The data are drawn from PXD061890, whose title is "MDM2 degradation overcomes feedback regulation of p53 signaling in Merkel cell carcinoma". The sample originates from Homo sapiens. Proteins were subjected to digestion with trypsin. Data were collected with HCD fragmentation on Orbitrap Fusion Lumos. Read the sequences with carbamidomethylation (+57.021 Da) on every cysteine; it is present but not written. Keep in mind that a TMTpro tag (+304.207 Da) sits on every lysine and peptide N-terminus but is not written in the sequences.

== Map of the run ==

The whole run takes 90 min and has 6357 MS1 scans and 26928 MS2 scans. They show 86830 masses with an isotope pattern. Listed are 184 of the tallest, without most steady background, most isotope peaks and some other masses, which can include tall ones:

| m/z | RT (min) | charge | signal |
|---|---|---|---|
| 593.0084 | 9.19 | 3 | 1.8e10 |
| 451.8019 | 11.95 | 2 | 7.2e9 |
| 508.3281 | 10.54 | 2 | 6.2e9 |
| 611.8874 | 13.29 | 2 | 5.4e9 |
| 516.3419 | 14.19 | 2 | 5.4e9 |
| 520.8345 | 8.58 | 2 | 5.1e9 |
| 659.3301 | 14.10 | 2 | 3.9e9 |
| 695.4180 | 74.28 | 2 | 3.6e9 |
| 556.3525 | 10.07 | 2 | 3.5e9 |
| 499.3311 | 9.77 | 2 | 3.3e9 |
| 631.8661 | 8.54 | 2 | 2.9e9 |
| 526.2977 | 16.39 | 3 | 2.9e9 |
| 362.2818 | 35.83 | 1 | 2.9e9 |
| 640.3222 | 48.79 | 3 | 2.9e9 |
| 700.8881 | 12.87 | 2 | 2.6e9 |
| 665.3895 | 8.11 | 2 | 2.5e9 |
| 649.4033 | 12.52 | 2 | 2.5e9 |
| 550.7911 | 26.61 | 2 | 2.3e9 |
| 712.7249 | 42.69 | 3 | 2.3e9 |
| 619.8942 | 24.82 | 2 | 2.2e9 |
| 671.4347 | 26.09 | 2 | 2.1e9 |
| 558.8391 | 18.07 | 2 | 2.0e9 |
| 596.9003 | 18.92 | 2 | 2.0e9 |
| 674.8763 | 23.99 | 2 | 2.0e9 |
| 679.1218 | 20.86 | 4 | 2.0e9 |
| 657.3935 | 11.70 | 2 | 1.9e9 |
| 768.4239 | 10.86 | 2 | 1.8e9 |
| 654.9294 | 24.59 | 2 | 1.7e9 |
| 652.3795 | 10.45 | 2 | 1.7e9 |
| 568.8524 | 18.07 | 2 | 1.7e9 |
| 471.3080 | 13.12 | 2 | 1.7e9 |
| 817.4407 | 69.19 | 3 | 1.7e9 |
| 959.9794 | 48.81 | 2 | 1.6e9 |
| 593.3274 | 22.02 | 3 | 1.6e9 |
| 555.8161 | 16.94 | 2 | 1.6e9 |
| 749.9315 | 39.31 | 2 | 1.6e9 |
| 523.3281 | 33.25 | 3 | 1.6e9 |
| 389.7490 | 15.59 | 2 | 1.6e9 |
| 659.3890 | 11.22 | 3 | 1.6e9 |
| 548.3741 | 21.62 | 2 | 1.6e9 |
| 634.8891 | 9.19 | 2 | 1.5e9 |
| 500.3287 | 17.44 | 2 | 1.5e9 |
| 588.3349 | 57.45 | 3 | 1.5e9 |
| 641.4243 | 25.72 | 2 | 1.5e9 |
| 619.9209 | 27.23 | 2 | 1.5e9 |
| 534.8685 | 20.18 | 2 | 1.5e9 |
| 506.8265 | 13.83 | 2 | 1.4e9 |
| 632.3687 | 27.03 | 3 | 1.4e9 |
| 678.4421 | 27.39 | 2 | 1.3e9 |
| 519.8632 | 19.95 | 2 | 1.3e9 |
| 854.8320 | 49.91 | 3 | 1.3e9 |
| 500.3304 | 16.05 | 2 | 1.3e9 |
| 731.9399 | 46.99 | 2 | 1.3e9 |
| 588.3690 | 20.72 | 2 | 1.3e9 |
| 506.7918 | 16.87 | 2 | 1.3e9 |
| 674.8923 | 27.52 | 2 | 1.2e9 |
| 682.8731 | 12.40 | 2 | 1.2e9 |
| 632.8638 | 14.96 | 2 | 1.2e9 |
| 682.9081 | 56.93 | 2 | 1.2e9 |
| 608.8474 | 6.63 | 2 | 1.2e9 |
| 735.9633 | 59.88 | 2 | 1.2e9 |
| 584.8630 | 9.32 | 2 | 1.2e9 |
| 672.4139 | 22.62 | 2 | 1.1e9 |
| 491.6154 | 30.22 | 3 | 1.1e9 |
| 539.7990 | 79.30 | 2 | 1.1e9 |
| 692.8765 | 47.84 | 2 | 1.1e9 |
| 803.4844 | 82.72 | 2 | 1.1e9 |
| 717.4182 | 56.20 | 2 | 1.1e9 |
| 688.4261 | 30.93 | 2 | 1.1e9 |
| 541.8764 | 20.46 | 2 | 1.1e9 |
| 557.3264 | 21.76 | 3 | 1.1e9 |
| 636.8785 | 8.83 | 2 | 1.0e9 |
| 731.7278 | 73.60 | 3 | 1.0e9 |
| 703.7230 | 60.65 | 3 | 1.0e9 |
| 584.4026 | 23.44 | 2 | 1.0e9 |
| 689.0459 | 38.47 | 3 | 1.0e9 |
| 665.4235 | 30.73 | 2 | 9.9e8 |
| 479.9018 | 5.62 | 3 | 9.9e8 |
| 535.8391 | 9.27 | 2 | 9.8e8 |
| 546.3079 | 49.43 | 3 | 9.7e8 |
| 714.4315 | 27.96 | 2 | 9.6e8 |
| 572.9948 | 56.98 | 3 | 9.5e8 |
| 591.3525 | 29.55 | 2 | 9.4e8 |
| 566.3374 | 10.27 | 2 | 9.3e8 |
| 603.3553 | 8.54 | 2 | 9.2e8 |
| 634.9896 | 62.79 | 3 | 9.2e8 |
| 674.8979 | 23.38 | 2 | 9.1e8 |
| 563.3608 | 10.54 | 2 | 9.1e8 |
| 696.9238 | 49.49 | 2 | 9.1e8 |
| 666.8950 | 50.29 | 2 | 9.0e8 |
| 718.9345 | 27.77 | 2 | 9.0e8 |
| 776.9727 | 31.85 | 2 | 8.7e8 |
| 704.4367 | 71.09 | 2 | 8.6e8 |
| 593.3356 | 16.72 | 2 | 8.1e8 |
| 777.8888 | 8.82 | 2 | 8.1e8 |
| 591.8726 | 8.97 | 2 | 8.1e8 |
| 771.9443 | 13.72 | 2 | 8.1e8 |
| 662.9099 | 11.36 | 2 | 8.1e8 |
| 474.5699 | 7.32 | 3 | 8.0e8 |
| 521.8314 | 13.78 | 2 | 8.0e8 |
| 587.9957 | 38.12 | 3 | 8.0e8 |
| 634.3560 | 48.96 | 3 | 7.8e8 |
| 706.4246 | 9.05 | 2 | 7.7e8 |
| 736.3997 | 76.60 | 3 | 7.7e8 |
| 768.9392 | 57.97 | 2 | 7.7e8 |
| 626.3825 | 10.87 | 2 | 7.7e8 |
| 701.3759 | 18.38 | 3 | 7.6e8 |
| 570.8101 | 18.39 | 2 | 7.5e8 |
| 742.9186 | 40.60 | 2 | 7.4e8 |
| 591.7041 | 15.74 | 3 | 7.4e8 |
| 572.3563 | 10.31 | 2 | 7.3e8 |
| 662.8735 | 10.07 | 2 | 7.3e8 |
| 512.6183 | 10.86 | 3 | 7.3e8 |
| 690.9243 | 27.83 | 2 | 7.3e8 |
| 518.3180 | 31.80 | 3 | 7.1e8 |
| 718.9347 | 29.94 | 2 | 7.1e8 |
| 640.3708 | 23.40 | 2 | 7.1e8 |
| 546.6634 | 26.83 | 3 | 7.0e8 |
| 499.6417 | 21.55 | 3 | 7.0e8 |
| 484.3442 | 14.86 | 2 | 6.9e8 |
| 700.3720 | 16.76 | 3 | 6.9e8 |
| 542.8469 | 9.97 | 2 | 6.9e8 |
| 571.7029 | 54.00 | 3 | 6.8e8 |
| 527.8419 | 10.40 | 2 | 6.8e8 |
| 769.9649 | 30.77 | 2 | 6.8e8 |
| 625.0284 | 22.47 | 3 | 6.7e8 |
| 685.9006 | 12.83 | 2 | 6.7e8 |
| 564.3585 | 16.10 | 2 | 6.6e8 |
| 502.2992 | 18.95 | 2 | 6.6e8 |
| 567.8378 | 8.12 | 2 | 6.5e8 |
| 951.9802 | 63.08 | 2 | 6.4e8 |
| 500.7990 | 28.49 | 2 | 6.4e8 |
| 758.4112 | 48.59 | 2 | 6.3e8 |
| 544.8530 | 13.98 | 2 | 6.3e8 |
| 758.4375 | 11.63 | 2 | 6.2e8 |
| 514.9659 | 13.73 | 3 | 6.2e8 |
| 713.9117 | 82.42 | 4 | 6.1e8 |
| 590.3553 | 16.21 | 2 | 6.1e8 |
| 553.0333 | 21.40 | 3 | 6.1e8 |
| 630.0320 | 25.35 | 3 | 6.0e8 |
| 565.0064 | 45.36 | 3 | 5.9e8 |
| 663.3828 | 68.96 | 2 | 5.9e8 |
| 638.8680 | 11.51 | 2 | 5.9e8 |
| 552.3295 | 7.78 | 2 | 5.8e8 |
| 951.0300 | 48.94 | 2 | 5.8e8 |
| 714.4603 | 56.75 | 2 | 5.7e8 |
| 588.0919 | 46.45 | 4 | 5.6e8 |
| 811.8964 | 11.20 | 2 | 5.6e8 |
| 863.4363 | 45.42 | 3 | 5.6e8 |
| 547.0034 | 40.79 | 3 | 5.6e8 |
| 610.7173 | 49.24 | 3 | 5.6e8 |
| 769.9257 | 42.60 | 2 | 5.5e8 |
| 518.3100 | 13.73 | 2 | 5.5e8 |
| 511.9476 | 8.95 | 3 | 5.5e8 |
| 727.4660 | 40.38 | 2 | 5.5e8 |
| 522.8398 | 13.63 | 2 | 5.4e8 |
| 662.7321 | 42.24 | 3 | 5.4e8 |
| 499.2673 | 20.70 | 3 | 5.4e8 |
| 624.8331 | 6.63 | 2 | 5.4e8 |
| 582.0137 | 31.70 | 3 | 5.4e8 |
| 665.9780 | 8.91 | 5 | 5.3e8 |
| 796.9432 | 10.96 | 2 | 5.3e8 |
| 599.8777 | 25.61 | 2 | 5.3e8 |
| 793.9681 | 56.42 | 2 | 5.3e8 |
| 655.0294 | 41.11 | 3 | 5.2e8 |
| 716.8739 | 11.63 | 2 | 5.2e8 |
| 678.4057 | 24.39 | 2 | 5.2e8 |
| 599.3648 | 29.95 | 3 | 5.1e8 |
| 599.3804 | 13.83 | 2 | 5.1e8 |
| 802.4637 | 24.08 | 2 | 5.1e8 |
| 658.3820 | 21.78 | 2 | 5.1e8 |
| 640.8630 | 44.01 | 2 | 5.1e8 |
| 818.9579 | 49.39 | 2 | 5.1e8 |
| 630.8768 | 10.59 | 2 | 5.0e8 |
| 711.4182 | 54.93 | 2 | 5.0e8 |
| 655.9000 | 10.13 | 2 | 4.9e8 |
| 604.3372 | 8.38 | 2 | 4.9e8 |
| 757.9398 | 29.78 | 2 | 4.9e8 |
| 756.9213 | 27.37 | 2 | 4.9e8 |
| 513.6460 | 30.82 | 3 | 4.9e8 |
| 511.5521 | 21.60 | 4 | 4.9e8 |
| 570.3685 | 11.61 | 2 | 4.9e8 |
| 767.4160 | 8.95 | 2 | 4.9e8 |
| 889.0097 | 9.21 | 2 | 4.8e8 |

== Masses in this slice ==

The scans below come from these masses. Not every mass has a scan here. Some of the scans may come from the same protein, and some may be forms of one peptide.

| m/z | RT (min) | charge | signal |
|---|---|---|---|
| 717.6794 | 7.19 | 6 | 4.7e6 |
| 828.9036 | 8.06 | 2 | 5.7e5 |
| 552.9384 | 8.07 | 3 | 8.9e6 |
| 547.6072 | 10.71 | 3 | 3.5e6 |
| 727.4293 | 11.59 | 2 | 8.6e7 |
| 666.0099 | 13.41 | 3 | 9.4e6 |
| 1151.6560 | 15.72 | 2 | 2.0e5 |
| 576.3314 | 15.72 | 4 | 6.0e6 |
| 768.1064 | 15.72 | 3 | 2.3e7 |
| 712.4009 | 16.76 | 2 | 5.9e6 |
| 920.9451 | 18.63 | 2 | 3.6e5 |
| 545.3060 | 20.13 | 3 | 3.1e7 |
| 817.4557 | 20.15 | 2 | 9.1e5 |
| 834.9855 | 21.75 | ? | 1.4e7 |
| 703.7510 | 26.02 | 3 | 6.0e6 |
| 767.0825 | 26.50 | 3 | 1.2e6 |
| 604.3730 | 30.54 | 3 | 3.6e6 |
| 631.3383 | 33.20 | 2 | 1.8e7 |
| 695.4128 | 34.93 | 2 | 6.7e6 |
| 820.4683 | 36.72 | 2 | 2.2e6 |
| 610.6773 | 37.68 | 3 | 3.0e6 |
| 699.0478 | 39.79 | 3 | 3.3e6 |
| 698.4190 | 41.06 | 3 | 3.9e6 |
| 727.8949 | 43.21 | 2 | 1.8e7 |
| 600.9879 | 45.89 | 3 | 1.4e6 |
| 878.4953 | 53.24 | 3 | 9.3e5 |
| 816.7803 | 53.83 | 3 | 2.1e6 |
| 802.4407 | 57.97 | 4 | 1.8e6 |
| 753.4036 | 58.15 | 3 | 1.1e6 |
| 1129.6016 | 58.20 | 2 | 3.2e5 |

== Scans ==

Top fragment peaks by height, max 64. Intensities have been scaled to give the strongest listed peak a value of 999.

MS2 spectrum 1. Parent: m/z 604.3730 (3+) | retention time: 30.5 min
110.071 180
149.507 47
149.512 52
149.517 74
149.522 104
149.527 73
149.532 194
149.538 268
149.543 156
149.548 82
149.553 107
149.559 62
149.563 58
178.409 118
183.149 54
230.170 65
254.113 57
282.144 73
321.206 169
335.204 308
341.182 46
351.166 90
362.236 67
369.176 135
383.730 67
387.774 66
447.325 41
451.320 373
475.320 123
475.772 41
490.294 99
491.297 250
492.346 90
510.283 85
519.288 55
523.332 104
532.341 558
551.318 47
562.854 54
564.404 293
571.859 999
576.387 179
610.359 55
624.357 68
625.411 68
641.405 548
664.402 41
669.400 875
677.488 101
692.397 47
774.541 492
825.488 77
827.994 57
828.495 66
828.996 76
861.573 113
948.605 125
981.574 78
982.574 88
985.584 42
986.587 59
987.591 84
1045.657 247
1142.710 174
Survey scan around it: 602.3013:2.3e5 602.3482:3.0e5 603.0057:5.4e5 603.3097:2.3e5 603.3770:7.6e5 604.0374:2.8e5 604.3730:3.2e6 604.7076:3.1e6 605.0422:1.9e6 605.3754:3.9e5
Assignments: y1 +K = 451.320; y2 +L = 564.404; y3 +L = 677.488; y4 +P = 774.541; y4++ = 387.774; y5 +S = 861.573; y6 +S = 948.605; y7 +P = 1045.657; y7++ = 523.332; y8 +P = 1142.710; y8++ = 571.859; b1 +G = 362.236; b2 +L = 475.320; b3 +G = 532.341; b4 +H = 669.400; b4++ = 335.204; b5++ +P = 383.730; b7++ +PS = 475.772; b8++ +S = 519.288; b10++ +PL = 624.357; y8-H2O++ = 562.854; b8-H2O++ = 510.283; a2 = 447.325; a4 = 641.405; PPS internal = 282.144; PPSS internal = 369.176; imm H = 110.071
Proposed sequence: GLGHPPSSPLLK
Reliability: firm
Alternatives: none

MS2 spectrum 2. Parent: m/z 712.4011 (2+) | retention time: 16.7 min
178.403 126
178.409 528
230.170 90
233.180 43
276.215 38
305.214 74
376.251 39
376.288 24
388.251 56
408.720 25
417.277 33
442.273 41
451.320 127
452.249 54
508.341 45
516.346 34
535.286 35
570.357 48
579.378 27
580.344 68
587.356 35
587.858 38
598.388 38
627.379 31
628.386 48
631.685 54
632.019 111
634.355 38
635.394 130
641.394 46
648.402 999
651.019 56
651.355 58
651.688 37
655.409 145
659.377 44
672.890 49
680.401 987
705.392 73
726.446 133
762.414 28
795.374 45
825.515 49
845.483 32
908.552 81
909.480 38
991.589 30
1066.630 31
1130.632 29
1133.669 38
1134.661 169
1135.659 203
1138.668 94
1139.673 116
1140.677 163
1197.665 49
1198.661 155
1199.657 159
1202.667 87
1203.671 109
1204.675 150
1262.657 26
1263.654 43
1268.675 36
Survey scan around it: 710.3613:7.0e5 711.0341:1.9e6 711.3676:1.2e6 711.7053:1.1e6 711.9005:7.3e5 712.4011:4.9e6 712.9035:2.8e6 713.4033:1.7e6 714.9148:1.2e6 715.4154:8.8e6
Assignments: y1 +K = 451.320; y2 +F = 598.388; y3 +G = 655.409; y4 +A = 726.446; y5 +V = 825.515; b1 +M(+15.99) = 452.249; y6-CH4SO = 908.552; b2-CH4SO = 535.286; b3-CH4SO = 634.355; b4-CH4SO = 705.392; b5-CH4SO = 762.414; b6-CH4SO = 909.480; precursor-CH4SO++ = 680.401; tag ion = 305.214
Proposed sequence: M(+15.99)M(+15.99)VAGFK
Reliability: good
Alternatives: none

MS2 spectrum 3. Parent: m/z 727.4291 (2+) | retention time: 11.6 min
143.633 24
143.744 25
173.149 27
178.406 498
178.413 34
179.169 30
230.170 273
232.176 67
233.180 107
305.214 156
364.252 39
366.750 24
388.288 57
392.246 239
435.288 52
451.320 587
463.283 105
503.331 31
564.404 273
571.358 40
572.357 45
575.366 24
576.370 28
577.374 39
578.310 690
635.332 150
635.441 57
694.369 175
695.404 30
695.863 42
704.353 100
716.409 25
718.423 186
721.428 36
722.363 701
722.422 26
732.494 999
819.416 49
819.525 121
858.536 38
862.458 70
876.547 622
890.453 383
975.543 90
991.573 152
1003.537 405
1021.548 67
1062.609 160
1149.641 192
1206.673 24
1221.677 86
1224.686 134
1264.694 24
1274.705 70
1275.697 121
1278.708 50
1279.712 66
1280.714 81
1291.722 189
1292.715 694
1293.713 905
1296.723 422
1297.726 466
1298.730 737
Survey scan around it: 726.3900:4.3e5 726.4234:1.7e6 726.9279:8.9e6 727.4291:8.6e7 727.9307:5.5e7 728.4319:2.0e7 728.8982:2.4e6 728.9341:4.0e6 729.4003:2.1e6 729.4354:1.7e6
Assignments: y1 +K = 451.320; y2 +L = 564.404; y3 +A = 635.441; y4 +P = 732.494; y4++ = 366.750; y5 +S = 819.525; y6 +G = 876.547; y7 +D = 991.573; y8 +A = 1062.609; b1 +S = 392.246; b2 +A = 463.283; b3 +D = 578.310; b4 +G = 635.332; b5 +S = 722.363; b6 +P = 819.416; b7 +A = 890.453; b8 +L = 1003.537; y6-H2O = 858.536; b5-H2O = 704.353; a1 = 364.252; a2 = 435.288; a5 = 694.369; a7 = 862.458; a8 = 975.543; precursor-H2O++ = 718.423; tag ion = 305.214
Proposed sequence: SADGSPALK
Reliability: firm
Alternatives: none

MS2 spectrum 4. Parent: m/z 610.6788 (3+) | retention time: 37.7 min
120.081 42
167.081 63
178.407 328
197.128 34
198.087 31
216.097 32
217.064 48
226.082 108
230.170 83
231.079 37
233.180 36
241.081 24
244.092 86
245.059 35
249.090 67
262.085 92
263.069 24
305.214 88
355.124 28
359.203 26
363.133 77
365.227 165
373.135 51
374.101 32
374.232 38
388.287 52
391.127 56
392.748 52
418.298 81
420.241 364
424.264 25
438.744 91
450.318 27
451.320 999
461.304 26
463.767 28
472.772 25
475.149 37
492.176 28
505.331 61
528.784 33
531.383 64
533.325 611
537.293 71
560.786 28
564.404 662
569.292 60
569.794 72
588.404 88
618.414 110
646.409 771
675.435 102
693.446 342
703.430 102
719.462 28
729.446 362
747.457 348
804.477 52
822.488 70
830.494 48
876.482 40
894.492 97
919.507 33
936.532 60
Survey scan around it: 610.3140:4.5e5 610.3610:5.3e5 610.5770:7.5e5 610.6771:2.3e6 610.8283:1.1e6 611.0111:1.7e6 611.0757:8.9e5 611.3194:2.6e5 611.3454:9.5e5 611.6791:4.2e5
Assignments: y1 +K = 451.320; y2 +L = 564.404; y3 +E = 693.446; y4 +E = 822.488; y5 +N = 936.532; b1 +D = 420.241; b2 +L = 533.325; b3 +L = 646.409; b4 +T = 747.457; b5 +M(+15.99) = 894.492; y3-H2O = 675.435; y4-H2O = 804.477; y5-NH3 = 919.507; b4-H2O = 729.446; b5-CH4SO = 830.494; b5-H2O = 876.482; a2 = 505.331; a3 = 618.414; a4 = 719.462; NE-CO internal = 216.097; NE-H2O internal = 226.082; TM(+15.99)-H2O internal = 231.079; NE internal = 244.092; TM(+15.99) internal = 249.090; M(+15.99)N internal = 262.085; NEE-H2O internal = 355.124; TM(+15.99)N internal = 363.133; NEE internal = 373.135; M(+15.99)NE internal = 391.127; TM(+15.99)NE internal = 492.176; tag ion = 305.214
Proposed sequence: DLLTM(+15.99)NEELK
Reliability: firm
Alternatives: none

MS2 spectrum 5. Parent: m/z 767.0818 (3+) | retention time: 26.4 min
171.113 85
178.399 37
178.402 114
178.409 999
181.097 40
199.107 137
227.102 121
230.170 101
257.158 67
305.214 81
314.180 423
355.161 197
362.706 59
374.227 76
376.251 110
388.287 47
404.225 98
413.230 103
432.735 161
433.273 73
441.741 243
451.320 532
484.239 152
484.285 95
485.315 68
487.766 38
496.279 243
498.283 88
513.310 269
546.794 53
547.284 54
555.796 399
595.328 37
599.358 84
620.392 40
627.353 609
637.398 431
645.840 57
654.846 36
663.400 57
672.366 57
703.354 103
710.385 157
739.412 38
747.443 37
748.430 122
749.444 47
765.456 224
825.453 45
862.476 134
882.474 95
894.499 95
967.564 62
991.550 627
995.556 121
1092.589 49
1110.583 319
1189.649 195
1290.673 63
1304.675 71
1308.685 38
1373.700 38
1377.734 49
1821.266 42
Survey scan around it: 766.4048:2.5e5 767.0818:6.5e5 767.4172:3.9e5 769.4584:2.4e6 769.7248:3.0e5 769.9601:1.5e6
Assignments: y1 +K = 451.320; y2 +W = 637.398; y3 +Q = 765.456; y4 +E = 894.499; y5 +P = 991.550; y5++ = 496.279; y6 +T = 1092.589; y7 +P = 1189.649; y7++ = 595.328; y8 +D = 1304.675; b1 +A = 376.251; b2 +H = 513.310; b2++ = 257.158; b3 +N = 627.353; b3++ = 314.180; b4++ +P = 362.706; b5 +T = 825.453; b5++ = 413.230; b6 +G = 882.474; b6++ = 441.741; b7 +I = 995.556; b7++ = 498.283; b8 +D = 1110.583; b8++ = 555.796; b10 +PT = 1308.685; b10++ = 654.846; y3-H2O = 747.443; y3-NH3 = 748.430; y5-NH3++ = 487.766; b5-H2O++ = 404.225; b6-H2O++ = 432.735; b8-NH3++ = 547.284; b10-H2O = 1290.673; b10-H2O++ = 645.840; a2 = 485.315; a3 = 599.358; a7 = 967.564; GI internal = 171.113; PT-H2O internal = 181.097; PT internal = 199.107; PE internal = 227.102; PEQ internal = 355.161; PTGID internal = 484.239; tag ion = 305.214
Proposed sequence: AHNPTGIDPTPEQWK
Reliability: firm
Alternatives: none

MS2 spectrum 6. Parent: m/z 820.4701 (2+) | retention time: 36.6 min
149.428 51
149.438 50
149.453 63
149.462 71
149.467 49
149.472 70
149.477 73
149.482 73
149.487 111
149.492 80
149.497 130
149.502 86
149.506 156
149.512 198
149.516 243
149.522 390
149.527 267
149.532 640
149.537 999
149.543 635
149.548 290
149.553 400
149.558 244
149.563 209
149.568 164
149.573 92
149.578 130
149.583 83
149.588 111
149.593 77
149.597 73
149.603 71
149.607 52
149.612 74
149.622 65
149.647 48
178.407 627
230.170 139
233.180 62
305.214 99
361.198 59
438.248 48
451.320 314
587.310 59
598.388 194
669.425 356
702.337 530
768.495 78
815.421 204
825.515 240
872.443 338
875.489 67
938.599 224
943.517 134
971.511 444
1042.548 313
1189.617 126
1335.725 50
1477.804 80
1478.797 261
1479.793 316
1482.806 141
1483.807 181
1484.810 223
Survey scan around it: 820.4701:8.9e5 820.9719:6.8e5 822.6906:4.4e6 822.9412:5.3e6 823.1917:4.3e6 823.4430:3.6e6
Assignments: y1 +K = 451.320; y2 +F = 598.388; y3 +A = 669.425; y4 +V = 768.495; y5 +G = 825.515; y6 +L = 938.599; b3 +N(-17.03)GQ = 587.310; b4 +D = 702.337; b5 +L = 815.421; b6 +G = 872.443; b7 +V = 971.511; b8 +A = 1042.548; b9 +F = 1189.617; a7 = 943.517; tag ion = 305.214
Proposed sequence: N(-17.03)GQDLGVAFK
Reliability: tentative
Alternatives: NGQ(-17.03)DLGVAFK - speculative
These differ only in where the modification sits.

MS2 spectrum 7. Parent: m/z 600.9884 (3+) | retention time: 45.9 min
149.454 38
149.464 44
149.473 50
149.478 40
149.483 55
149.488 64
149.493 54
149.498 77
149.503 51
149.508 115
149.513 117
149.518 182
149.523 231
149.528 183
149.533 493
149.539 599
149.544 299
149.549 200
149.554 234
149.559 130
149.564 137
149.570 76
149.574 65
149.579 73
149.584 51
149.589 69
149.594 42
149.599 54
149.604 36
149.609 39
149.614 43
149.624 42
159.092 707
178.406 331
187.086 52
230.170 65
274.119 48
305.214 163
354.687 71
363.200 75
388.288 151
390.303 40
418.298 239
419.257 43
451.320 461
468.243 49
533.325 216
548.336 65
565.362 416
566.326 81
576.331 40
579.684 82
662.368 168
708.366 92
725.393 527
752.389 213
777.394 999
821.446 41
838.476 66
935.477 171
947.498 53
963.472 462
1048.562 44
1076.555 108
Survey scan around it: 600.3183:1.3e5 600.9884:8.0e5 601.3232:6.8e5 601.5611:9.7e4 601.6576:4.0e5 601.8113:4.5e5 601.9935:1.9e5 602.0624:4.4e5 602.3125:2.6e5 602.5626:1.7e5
Assignments: y1 +K = 451.320; y2 +N = 565.362; y3 +C = 725.393; y3++ = 363.200; y4 +L = 838.476; b1 +I = 418.298; b2 +N(+0.98) = 533.325; b3 +E = 662.368; b4 +D = 777.394; b5 +W = 963.472; b6 +L = 1076.555; y2-NH3 = 548.336; y3-NH3 = 708.366; y3-NH3++ = 354.687; y4-NH3 = 821.446; a1 = 390.303; a5 = 935.477; a6 = 1048.562; LC internal = 274.119; imm W = 159.092; tag ion = 305.214
Proposed sequence: IN(+0.98)EDWLCNK
Reliability: firm
Alternatives: none

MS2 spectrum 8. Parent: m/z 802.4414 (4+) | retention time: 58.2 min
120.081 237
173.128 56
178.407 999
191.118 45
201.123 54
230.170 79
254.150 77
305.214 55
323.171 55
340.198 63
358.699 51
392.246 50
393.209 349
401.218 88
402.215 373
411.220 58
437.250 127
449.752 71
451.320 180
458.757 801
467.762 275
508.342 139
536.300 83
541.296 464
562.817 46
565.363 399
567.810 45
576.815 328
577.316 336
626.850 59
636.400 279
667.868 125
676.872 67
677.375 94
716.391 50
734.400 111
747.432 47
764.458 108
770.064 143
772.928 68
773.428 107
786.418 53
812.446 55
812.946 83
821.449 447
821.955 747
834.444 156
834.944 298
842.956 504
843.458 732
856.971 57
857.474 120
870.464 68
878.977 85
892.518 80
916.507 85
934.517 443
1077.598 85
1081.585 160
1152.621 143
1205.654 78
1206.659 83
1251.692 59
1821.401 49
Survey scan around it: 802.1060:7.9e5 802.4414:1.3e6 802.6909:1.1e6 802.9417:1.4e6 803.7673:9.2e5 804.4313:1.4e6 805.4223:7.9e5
Assignments: y1 +K = 451.320; y2 +G = 508.342; y3 +G = 565.363; y4 +A = 636.400; y5 +Q = 764.458; y6 +Q = 892.518; y8 +GQ = 1077.598; y9 +Q = 1205.654; y14++ = 842.956; b1 +S = 392.246; b3 +SG = 536.300; b5 +PT = 734.400; b7 +SL = 934.517; b8 +F = 1081.585; b9 +A = 1152.621; b10 +V = 1251.692; y5-NH3 = 747.432; y14-NH3++ = 834.444; b5-H2O = 716.391; b7-H2O = 916.507; APPG internal = 323.171; imm F = 120.081; tag ion = 305.214; y14-NH3++ iso1 = 834.944; y14++ iso1 = 843.458; y9 iso1 = 1206.659
Proposed sequence: SSGPTSLFAVTVAPPGAR(+0.98)QGQQQAGGK
Reliability: good
Alternatives: SSGPTSLFAVTVAPPGARQ(+0.98)GQQQAGGK - speculative
These differ only in where the modification sits.

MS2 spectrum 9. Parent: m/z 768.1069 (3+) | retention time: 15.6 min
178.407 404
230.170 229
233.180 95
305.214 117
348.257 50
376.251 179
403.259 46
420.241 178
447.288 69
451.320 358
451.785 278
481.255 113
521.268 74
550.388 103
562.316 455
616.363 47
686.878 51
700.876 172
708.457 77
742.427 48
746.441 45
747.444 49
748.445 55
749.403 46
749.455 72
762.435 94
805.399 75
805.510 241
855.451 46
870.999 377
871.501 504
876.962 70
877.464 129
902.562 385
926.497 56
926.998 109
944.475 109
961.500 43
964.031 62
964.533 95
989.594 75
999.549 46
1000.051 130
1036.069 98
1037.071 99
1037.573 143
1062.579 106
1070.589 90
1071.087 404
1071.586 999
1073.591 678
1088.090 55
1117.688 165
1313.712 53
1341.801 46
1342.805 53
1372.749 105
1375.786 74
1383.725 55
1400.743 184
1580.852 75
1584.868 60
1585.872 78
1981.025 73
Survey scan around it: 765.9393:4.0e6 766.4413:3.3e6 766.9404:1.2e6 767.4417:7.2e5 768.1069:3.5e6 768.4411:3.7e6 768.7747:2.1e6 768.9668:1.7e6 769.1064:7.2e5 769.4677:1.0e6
Assignments: y1 +K = 451.320; y2 +V = 550.388; y4 +GT = 708.457; y5 +P = 805.510; y5++ = 403.259; y6 +P = 902.562; y6++ = 451.785; y7 +S = 989.594; y11 = 1341.801; y12++ +R = 749.455; y15++ +GGE = 870.999; y17++ +AD = 964.031; b1 +A = 376.251; b2 +A = 447.288; b3 +D = 562.316; b6 +GGE = 805.399; b7 +R = 961.500; b7++ = 481.255; b11 = 1313.712; b12 +S = 1400.743; b12++ = 700.876; b13++ +P = 749.403; b16++ +PGT = 876.962; b17++ +V = 926.497; b7-NH3 = 944.475; b8-NH3++ = 521.268; b12-NH3 = 1383.725; a1 = 348.257; a12 = 1372.749; precursor-NH3+++ = 762.435; tag ion = 305.214; y15++ iso1 = 871.501; b16++ iso1 = 877.464; b17++ iso1 = 926.998; y17++ iso1 = 964.533; y11 iso1 = 1342.805
Proposed sequence: AADGGERPLAASPPGTVK
Reliability: firm
Alternatives: none

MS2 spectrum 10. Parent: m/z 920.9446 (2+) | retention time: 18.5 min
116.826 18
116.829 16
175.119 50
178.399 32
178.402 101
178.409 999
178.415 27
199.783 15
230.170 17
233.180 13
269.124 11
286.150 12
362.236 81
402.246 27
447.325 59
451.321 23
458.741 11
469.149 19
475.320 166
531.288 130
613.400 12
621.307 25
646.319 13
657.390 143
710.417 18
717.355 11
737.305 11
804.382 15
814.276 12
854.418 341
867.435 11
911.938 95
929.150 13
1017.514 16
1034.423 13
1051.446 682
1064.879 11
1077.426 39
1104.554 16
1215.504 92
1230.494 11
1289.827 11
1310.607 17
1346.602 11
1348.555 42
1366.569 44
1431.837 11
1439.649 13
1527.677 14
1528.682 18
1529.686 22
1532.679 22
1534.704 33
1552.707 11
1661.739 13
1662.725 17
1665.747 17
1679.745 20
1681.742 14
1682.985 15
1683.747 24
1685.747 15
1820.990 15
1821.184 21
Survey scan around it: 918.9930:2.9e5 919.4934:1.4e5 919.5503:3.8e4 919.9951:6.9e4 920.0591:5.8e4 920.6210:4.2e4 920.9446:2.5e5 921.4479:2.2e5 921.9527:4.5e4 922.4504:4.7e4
Assignments: none made
Proposed sequence: unknown

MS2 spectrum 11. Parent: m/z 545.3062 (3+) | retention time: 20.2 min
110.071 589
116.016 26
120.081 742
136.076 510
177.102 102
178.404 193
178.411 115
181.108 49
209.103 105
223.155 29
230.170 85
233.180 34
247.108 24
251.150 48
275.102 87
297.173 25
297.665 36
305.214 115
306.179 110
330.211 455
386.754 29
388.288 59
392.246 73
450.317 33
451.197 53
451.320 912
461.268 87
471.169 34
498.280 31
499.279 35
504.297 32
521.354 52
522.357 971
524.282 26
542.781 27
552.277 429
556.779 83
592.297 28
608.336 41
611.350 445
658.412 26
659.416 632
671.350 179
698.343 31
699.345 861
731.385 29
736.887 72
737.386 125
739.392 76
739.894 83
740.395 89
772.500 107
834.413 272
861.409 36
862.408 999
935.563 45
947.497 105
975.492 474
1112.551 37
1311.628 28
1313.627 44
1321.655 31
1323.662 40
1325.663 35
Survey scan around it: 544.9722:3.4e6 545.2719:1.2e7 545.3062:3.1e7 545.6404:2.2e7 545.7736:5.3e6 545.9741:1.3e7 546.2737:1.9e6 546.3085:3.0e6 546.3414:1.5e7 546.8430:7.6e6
Assignments: y1 +K = 451.320; y2 +A = 522.357; y3 +H = 659.416; y3++ = 330.211; y4 +I = 772.500; y4++ = 386.754; y5 +Y = 935.563; b1 +S = 392.246; b2 +C = 552.277; b3 +F = 699.345; b4 +Y = 862.408; b5 +I = 975.492; b6 +H = 1112.551; b6++ = 556.779; b7++ +A = 592.297; a2 = 524.282; a3 = 671.350; a4 = 834.413; a5 = 947.497; HA-CO internal = 181.108; HA internal = 209.103; IH-CO internal = 223.155; IH internal = 251.150; CFY internal = 471.169; imm H = 110.071; imm F = 120.081; imm Y = 136.076; tag ion = 305.214
Proposed sequence: SCFYIHAK
Reliability: firm
Alternatives: none

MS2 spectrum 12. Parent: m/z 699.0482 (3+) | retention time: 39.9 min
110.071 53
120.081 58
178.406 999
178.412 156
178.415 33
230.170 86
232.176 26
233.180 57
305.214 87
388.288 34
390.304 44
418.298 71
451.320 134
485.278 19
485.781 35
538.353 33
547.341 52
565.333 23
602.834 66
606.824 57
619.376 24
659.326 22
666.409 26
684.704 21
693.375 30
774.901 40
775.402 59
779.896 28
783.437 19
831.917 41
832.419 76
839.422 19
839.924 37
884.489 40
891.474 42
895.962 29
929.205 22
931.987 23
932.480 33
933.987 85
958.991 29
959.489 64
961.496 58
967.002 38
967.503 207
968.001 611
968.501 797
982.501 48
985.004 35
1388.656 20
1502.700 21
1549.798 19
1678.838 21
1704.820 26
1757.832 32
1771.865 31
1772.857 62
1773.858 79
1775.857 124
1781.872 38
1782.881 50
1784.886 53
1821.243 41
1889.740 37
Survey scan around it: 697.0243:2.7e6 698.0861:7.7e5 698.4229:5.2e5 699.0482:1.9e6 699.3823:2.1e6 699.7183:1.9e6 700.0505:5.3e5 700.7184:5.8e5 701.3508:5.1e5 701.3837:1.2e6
Assignments: none made
Proposed sequence: unidentified

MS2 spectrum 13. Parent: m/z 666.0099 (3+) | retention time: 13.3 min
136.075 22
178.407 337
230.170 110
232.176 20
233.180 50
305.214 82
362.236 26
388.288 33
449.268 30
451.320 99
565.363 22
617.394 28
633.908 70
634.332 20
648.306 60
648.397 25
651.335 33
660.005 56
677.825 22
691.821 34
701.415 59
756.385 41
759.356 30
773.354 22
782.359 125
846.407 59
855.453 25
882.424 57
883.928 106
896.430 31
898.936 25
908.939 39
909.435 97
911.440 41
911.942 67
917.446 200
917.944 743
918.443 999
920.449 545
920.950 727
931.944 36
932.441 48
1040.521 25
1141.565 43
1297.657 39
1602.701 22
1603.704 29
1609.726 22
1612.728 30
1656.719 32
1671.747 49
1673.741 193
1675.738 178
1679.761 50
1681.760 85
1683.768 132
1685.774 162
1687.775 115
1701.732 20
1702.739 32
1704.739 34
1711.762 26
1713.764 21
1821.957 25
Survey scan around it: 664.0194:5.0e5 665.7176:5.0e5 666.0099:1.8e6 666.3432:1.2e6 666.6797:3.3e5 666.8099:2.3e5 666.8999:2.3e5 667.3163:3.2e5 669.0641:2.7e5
Assignments: y1 +K = 451.320; y3 +SY = 701.415; y6 +STE(+21.98) = 1040.521; y7 +T = 1141.565; y9 +GV = 1297.657; b1 +G = 362.236; b2 +S = 449.268; b5 +SYG = 756.385; b6 +V = 855.453; precursor-H2O+++ = 660.005; imm Y = 136.075; tag ion = 305.214
Proposed sequence: GSSYGVTSTESYK and a sodium ion in place of a proton (+21.982 Da), position not fixed by the fragments
Reliability: tentative
Alternatives: none

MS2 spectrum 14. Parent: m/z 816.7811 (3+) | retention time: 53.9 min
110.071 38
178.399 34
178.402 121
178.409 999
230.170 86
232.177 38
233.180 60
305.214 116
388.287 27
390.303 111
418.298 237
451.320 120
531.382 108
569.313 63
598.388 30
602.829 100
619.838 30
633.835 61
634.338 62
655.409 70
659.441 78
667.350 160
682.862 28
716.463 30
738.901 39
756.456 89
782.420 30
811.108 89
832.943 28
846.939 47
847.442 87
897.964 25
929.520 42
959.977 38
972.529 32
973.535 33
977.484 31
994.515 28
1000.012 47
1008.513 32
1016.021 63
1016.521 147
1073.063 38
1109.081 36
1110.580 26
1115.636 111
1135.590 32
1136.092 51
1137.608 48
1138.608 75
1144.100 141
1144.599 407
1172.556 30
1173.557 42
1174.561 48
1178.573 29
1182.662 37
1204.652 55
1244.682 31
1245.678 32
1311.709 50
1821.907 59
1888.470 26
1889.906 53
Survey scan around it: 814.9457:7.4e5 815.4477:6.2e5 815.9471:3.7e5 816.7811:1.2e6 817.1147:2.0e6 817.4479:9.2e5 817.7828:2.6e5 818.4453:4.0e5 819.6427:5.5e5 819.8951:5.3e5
Assignments: none made
Proposed sequence: no peptide assigned

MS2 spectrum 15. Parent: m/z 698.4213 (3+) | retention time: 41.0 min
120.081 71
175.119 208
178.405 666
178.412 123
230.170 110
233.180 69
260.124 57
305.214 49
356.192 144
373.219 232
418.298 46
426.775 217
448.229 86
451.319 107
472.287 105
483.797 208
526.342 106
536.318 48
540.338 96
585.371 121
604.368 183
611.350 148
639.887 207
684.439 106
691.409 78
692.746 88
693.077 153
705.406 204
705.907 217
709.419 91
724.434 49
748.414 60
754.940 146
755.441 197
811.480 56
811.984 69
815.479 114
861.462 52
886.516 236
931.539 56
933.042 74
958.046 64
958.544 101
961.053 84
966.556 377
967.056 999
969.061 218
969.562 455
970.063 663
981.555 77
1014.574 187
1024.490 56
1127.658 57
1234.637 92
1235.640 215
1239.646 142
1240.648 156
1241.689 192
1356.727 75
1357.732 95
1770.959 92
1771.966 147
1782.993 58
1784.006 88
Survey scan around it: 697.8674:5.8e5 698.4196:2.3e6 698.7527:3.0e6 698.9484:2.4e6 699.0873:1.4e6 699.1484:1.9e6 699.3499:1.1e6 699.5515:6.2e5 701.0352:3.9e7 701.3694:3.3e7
Assignments: y1 +R = 175.119; y3 +PT = 373.219; y4 +V = 472.287; y5 +I = 585.371; y6 +V = 684.439; y7 +M = 815.479; y8 +A = 886.516; y9 +Q = 1014.574; y10 +I = 1127.658; y12 +DN = 1356.727; b2++ +KD = 426.775; b3++ +N = 483.797; b4++ +I = 540.338; b5++ +Q = 604.368; b6++ +A = 639.887; b7++ +M = 705.406; b8++ +V = 754.940; b9++ +I = 811.480; y3-NH3 = 356.192; precursor-NH3+++ = 692.746; tag ion = 305.214; precursor-NH3+++ iso1 = 693.077; b7++ iso1 = 705.907; b8++ iso1 = 755.441; b9++ iso1 = 811.984; y12 iso1 = 1357.732
Proposed sequence: KDNIQAMVIVPTR
Reliability: firm
Alternatives: none

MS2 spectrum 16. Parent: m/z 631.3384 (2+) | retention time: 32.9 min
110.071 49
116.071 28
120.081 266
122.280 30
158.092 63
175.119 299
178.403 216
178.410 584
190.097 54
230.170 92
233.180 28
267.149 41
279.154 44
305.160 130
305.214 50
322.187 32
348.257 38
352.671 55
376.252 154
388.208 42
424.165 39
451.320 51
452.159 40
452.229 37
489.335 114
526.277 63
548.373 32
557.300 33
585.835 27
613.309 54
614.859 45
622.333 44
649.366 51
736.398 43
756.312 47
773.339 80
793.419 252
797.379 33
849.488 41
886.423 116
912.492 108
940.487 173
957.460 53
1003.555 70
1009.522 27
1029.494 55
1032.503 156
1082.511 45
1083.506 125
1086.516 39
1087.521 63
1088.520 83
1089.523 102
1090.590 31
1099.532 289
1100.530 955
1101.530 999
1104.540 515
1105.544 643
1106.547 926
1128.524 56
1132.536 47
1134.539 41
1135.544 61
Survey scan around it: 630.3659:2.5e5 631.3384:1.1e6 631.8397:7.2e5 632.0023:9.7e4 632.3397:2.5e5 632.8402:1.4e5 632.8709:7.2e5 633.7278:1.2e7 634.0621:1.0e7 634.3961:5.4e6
Assignments: y1 +R = 175.119; y2 +F = 322.187; y4 +GF = 526.277; y5 +S = 613.309; y6 +C = 773.339; y7 +I = 886.423; b1 +A = 376.252; b2 +I = 489.335; b3 +C = 649.366; b4 +S = 736.398; b5 +G = 793.419; b6 +F = 940.487; y1-NH3 = 158.092; y2-NH3 = 305.160; y3-NH3 = 452.229; y6-NH3 = 756.312; a1 = 348.257; a6 = 912.492; precursor-H2O++ = 622.333; CSGF internal = 452.159; imm F = 120.081; tag ion = 305.214
Proposed sequence: AICSGFFR
Reliability: firm
Alternatives: none

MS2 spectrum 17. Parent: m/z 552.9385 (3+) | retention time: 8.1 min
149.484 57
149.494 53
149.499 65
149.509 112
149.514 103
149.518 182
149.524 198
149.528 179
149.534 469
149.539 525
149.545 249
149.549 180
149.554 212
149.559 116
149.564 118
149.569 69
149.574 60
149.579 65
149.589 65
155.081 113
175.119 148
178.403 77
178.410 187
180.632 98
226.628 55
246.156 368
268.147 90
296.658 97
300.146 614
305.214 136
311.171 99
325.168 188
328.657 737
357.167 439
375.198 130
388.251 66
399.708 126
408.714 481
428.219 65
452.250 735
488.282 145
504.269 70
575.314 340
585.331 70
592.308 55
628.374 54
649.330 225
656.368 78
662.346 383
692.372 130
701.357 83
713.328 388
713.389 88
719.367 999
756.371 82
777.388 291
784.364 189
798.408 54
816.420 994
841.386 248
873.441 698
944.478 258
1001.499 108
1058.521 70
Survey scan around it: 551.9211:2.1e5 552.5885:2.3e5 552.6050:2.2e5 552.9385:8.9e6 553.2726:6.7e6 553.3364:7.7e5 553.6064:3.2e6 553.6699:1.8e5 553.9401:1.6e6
Assignments: y1 +R = 175.119; y2 +A = 246.156; y3 +E = 375.198; y4 +L = 488.282; y5 +S = 575.314; y6 +S = 662.346; y7 +G = 719.367; y8 +P = 816.420; y8++ = 408.714; y9 +G = 873.441; y10 +A = 944.478; y11 +G = 1001.499; y12 +G = 1058.521; b1 +M(+15.99) = 452.250; b4 +M(+15.99)GG = 713.328; b5 +A = 784.364; b6 +G = 841.386; y7-H2O = 701.357; y8-H2O = 798.408; y8-H2O++ = 399.708; y9-H2O++ = 428.219; b3-CH4SO = 592.308; b4-CH4SO = 649.330; b6-CH4SO = 777.388; a5 = 756.371; GP internal = 155.081; tag ion = 305.214
Proposed sequence: M(+15.99)M(+15.99)GGAGPGSSLEAR
Reliability: firm
Alternatives: none

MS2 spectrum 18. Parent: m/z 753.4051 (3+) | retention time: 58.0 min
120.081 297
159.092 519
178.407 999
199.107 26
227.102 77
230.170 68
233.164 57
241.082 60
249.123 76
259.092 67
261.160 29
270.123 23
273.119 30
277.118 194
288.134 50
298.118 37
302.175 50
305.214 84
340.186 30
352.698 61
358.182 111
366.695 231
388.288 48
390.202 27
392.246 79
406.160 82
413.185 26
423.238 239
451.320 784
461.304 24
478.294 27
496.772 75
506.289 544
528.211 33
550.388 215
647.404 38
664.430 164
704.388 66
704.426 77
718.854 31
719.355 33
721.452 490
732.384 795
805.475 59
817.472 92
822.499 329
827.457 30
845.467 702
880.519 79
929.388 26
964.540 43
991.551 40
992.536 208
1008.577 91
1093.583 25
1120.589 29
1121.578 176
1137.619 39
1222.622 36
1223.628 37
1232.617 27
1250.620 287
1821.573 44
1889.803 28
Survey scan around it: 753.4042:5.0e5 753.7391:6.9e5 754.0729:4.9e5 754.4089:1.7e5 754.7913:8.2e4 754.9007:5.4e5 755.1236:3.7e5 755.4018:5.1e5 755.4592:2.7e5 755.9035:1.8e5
Assignments: y1 +K = 451.320; y2 +V = 550.388; y3 +N = 664.430; y4 +G = 721.452; y5 +T = 822.499; y6 +W = 1008.577; y7 +E = 1137.619; b1 +S = 392.246; b2 +N = 506.289; b4 +PE = 732.384; b5 +L = 845.467; b6 +F = 992.536; b7 +E = 1121.578; b8 +E = 1250.620; y3-NH3 = 647.404; y4-NH3 = 704.426; y5-NH3 = 805.475; y6-NH3 = 991.551; y7-NH3 = 1120.589; b5-H2O = 827.457; b8-H2O = 1232.617; a2 = 478.294; a4 = 704.388; a5 = 817.472; a6 = 964.540; a7 = 1093.583; a8 = 1222.622; PE-CO internal = 199.107; PE internal = 227.102; LF-CO internal = 233.164; EE-H2O internal = 241.082; FE-CO internal = 249.123; EE internal = 259.092; LF internal = 261.160; WT-H2O internal = 270.123; TGN internal = 273.119; FE internal = 277.118; WT internal = 288.134; PEL internal = 340.186; ELF internal = 390.202; FEE internal = 406.160; imm F = 120.081; imm W = 159.092; tag ion = 305.214; a8 iso1 = 1223.628
Proposed sequence: SNPELFEEWTGNVK
Reliability: firm
Alternatives: none

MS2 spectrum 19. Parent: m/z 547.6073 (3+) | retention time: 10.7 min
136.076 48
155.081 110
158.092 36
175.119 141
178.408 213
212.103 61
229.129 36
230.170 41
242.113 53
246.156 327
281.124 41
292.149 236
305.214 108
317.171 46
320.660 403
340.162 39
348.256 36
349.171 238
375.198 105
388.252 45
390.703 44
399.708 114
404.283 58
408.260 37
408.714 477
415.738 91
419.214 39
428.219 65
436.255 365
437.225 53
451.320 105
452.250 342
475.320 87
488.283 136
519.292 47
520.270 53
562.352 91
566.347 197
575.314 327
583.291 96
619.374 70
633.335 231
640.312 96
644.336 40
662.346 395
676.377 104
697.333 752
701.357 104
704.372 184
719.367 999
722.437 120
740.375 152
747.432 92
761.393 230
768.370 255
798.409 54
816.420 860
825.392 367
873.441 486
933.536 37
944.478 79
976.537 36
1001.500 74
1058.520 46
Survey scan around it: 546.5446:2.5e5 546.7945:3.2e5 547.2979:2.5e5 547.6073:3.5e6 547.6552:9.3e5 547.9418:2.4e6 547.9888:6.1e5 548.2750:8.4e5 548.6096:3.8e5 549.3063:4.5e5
Against scan 17, the neutral mass is about 15.99 Da lighter. Shared peaks include scan 17's y6, y7, y8, y8++, y9, y10, y11 and y12. Shifted by that mass: that scan's b1 to 436.255, b4 to 697.333, b5 to 768.370, b6 to 825.392.
Assignments: y1 +R = 175.119; y2 +A = 246.156; y3 +E = 375.198; y4 +L = 488.283; y5 +S = 575.314; y6 +S = 662.346; y7 +G = 719.367; y8 +P = 816.420; y8++ = 408.714; y9 +G = 873.441; y9++ = 437.225; y10 +A = 944.478; y11 +G = 1001.500; y12 +G = 1058.520; b1 +M = 436.255; b2 +M(+15.99) = 583.291; b3 +G = 640.312; b4 +G = 697.333; b5 +A = 768.370; b6 +G = 825.392; y1-NH3 = 158.092; y2-NH3 = 229.129; y6-H2O = 644.336; y7-H2O = 701.357; y8-H2O = 798.409; y8-H2O++ = 399.708; y9-H2O++ = 428.219; b2-CH4SO = 519.292; b4-CH4SO = 633.335; b5-CH4SO = 704.372; b6-CH4SO = 761.393; a1 = 408.260; a5 = 740.375; GP internal = 155.081; GPG internal = 212.103; PGS internal = 242.113; tag ion = 305.214
Proposed sequence: MM(+15.99)GGAGPGSSLEAR
Reliability: tentative
Alternatives: M(+15.99)MGGAGPGSSLEAR - speculative
These differ only in where the modification sits.

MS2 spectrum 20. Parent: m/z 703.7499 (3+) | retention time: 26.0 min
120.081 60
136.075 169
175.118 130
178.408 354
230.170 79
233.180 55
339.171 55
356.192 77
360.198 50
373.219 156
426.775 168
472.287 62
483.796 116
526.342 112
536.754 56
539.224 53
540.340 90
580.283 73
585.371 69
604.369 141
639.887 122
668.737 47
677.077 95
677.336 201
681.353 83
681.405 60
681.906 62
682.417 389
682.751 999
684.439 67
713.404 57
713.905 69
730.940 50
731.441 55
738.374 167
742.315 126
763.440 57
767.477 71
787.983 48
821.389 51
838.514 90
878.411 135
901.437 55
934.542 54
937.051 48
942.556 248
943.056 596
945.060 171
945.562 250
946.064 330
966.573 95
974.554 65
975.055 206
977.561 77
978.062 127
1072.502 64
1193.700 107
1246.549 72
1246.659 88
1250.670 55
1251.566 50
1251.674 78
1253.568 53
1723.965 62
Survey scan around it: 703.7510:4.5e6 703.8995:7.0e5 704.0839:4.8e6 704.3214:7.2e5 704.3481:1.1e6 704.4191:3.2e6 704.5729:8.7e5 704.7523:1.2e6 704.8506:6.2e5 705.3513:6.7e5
Compared with scan 15, this peptide measures about 15.99 Da heavier. Shared peaks include scan 15's b4++, b5++, b6++, y1, y3, y4, y5 and y6. Moved by the same mass, divided by the ion's charge: scan 15's b7++ to 713.404.
Assignments: y1 +R = 175.118; y3 +PT = 373.219; y4 +V = 472.287; y5 +I = 585.371; y6 +V = 684.439; b2++ +KD = 426.775; b3++ +N = 483.796; b4++ +I = 540.340; b5++ +Q = 604.369; b6++ +A = 639.887; b7++ +M(+15.99) = 713.404; y3-NH3 = 356.192; y7-CH4SO = 767.477; y8-CH4SO = 838.514; y9-CH4SO = 966.573; y11-CH4SO = 1193.700; precursor-CH4SO+++ = 682.417; b7++ iso1 = 713.905
Proposed sequence: KDNIQAM(+15.99)VIVPTR
Reliability: firm
Alternatives: none

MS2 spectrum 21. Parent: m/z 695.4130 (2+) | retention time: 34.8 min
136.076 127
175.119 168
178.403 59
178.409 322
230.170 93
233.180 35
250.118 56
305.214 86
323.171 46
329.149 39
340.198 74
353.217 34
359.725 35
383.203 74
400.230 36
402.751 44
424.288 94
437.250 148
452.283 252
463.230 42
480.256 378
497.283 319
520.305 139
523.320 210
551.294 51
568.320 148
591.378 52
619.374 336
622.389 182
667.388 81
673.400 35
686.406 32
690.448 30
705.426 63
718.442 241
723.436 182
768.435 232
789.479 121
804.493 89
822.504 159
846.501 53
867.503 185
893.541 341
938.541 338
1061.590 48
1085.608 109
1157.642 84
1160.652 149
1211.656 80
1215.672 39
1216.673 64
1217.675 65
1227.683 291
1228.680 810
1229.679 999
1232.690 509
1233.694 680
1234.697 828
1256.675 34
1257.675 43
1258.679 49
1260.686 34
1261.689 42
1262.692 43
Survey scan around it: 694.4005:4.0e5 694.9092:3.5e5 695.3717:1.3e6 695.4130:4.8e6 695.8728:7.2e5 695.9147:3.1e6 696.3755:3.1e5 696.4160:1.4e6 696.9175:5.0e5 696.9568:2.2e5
Assignments: y1 +R = 175.119; y4 +PGA = 400.230; y5 +P = 497.283; y6 +A = 568.320; y7 +V = 667.388; y8 +T = 768.435; y9 +V = 867.503; y10 +A = 938.541; b1 +F = 452.283; b2 +A = 523.320; b3 +V = 622.389; b4 +T = 723.436; b5 +V = 822.504; b6 +A = 893.541; y4-NH3 = 383.203; y5-NH3 = 480.256; y6-NH3 = 551.294; b4-H2O = 705.426; b5-H2O = 804.493; a1 = 424.288; precursor-H2O++ = 686.406; APPG internal = 323.171; tag ion = 305.214
Proposed sequence: FAVTVAPPGAR
Reliability: firm
Alternatives: none

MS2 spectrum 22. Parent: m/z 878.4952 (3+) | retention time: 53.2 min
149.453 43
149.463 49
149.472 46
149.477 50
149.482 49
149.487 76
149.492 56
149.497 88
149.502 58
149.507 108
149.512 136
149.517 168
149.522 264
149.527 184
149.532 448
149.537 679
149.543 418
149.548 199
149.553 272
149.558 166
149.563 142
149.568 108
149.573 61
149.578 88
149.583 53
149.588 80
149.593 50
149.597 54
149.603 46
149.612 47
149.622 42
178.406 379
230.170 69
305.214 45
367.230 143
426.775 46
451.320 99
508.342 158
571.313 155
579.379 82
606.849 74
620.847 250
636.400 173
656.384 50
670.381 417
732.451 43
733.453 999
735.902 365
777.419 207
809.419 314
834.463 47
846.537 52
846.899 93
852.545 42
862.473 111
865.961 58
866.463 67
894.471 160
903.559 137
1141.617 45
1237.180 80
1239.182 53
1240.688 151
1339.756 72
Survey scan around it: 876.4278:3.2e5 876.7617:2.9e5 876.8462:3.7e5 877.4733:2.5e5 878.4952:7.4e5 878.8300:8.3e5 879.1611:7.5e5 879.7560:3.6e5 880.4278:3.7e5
Assignments: y1 +K = 451.320; y2 +G = 508.342; y3 +A = 579.379; y4 +G = 636.400; y5 +P = 733.453; y5++ = 367.230; y6 +L = 846.537; y7 +G = 903.559; b2 +KD = 852.545; b2++ = 426.775; b4 +CE = 1141.617; b4++ = 571.313; b5 +V = 1240.688; b5++ = 620.847; b6 +V = 1339.756; b6++ = 670.381; b7++ +M = 735.902; b8++ +M(+15.99) = 809.419; b9++ +I = 865.961; b10++ +G = 894.471; tag ion = 305.214; b9++ iso1 = 866.463
Proposed sequence: KDCEVVMM(+15.99)IGLPGAGK
Reliability: firm
Alternatives: none

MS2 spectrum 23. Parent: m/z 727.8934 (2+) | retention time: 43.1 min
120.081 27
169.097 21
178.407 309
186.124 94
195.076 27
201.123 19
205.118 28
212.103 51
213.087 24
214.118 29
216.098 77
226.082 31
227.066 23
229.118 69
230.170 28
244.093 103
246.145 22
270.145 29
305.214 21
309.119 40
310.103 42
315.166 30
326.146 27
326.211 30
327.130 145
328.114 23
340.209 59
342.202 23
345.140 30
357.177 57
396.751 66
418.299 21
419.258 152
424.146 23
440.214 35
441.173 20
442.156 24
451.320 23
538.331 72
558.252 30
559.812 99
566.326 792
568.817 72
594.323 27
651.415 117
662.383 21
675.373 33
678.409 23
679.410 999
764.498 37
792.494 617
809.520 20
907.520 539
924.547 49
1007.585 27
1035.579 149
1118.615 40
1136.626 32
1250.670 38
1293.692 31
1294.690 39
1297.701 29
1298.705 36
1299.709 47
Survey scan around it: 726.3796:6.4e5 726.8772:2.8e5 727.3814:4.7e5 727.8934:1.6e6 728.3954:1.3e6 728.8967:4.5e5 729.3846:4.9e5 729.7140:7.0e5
Assignments: y2 +VS = 205.118; b1 +N = 419.258; b2 +F = 566.326; b3 +I = 679.410; b4 +L = 792.494; b5 +D = 907.520; b6 +Q = 1035.579; b7 +T = 1136.626; b8 +N = 1250.670; b3-NH3 = 662.383; b7-H2O = 1118.615; a2 = 538.331; a3 = 651.415; a4 = 764.498; a6 = 1007.585; NV-CO internal = 186.124; LD-CO internal = 201.123; NV internal = 214.118; TN internal = 216.098; LD internal = 229.118; DQ internal = 244.093; TNV internal = 315.166; DQT-H2O internal = 327.130; ILD internal = 342.202; DQT internal = 345.140; LDQ internal = 357.177; imm F = 120.081; tag ion = 305.214
Proposed sequence: NFILDQTNVS
Reliability: firm
Alternatives: none

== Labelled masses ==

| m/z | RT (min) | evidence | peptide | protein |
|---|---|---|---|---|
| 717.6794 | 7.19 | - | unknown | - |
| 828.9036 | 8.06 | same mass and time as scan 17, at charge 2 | M(+15.99)M(+15.99)GGAGPGSSLEAR | WIZ |
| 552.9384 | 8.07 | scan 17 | M(+15.99)M(+15.99)GGAGPGSSLEAR | WIZ |
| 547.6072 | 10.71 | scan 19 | MM(+15.99)GGAGPGSSLEAR (site uncertain) | WIZ |
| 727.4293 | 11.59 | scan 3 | SADGSPALK | GSS |
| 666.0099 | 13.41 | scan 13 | GSSYGVTSTESYK and a sodium ion in place of a proton (+21.982 Da), position not fixed by the fragments (only a guess) | RBM10, if the peptide is right |
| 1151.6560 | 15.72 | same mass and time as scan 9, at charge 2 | AADGGERPLAASPPGTVK | WIZ |
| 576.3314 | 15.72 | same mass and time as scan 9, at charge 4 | AADGGERPLAASPPGTVK | WIZ |
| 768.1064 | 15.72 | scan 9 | AADGGERPLAASPPGTVK | WIZ |
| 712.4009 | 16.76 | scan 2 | M(+15.99)M(+15.99)VAGFK | HNRNPU |
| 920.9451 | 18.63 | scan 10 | unknown | - |
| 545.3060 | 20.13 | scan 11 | SCFYIHAK | DDX6 |
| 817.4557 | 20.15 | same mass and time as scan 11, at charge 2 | SCFYIHAK | DDX6 |
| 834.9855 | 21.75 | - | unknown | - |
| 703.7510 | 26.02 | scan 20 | KDNIQAM(+15.99)VIVPTR | DDX6 |
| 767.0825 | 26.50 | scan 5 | AHNPTGIDPTPEQWK | GOT1 |
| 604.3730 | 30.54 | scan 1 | GLGHPPSSPLLK | WIZ |
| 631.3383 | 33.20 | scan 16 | AICSGFFR | DHX8 |
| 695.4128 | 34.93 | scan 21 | FAVTVAPPGAR | HNRNPU |
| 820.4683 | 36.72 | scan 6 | N(-17.03)GQDLGVAFK (uncertain) | HNRNPU, if the peptide is right |
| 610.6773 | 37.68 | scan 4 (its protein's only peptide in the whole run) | DLLTM(+15.99)NEELK | TAF13 (rests on one peptide) |
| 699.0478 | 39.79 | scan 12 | unknown | - |
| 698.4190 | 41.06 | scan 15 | KDNIQAMVIVPTR | DDX6 |
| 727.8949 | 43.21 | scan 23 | NFILDQTNVS | HNRNPU |
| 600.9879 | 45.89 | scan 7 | IN(+0.98)EDWLCNK | RBM10 |
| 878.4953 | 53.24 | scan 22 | KDCEVVMM(+15.99)IGLPGAGK | HNRNPU |
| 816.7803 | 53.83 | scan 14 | unknown | - |
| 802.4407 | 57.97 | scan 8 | SSGPTSLFAVTVAPPGAR(+0.98)QGQQQAGGK (site uncertain) | HNRNPU |
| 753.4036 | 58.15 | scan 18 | SNPELFEEWTGNVK | GOT1 |
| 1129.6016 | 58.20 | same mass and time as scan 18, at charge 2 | SNPELFEEWTGNVK | GOT1 |

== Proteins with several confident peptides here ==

- Scans 1, 9, 17 and 19: 3 peptides of Protein Wiz (WIZ, O95785). These scans cover residues 976-987, 1113-1126 and 1506-1523 of its 1651 residues.
- Scans 2, 8, 21, 22 and 23: 5 peptides of Heterogeneous nuclear ribonucleoprotein U (HNRNPU, Q00839). These scans cover residues 187-213, 495-510, 537-543 and 576-585 of its 825 residues. Scan 6 may belong here too.
- Scans 5 and 18: 2 peptides of Aspartate aminotransferase, cytoplasmic (GOT1, P17174). These scans cover residues 193-207 and 312-325 of its 413 residues.
- Scans 11, 15 and 20: 2 peptides of Probable ATP-dependent RNA helicase DDX6 (DDX6, P26196). These scans cover residues 162-174 and 360-367 of its 483 residues.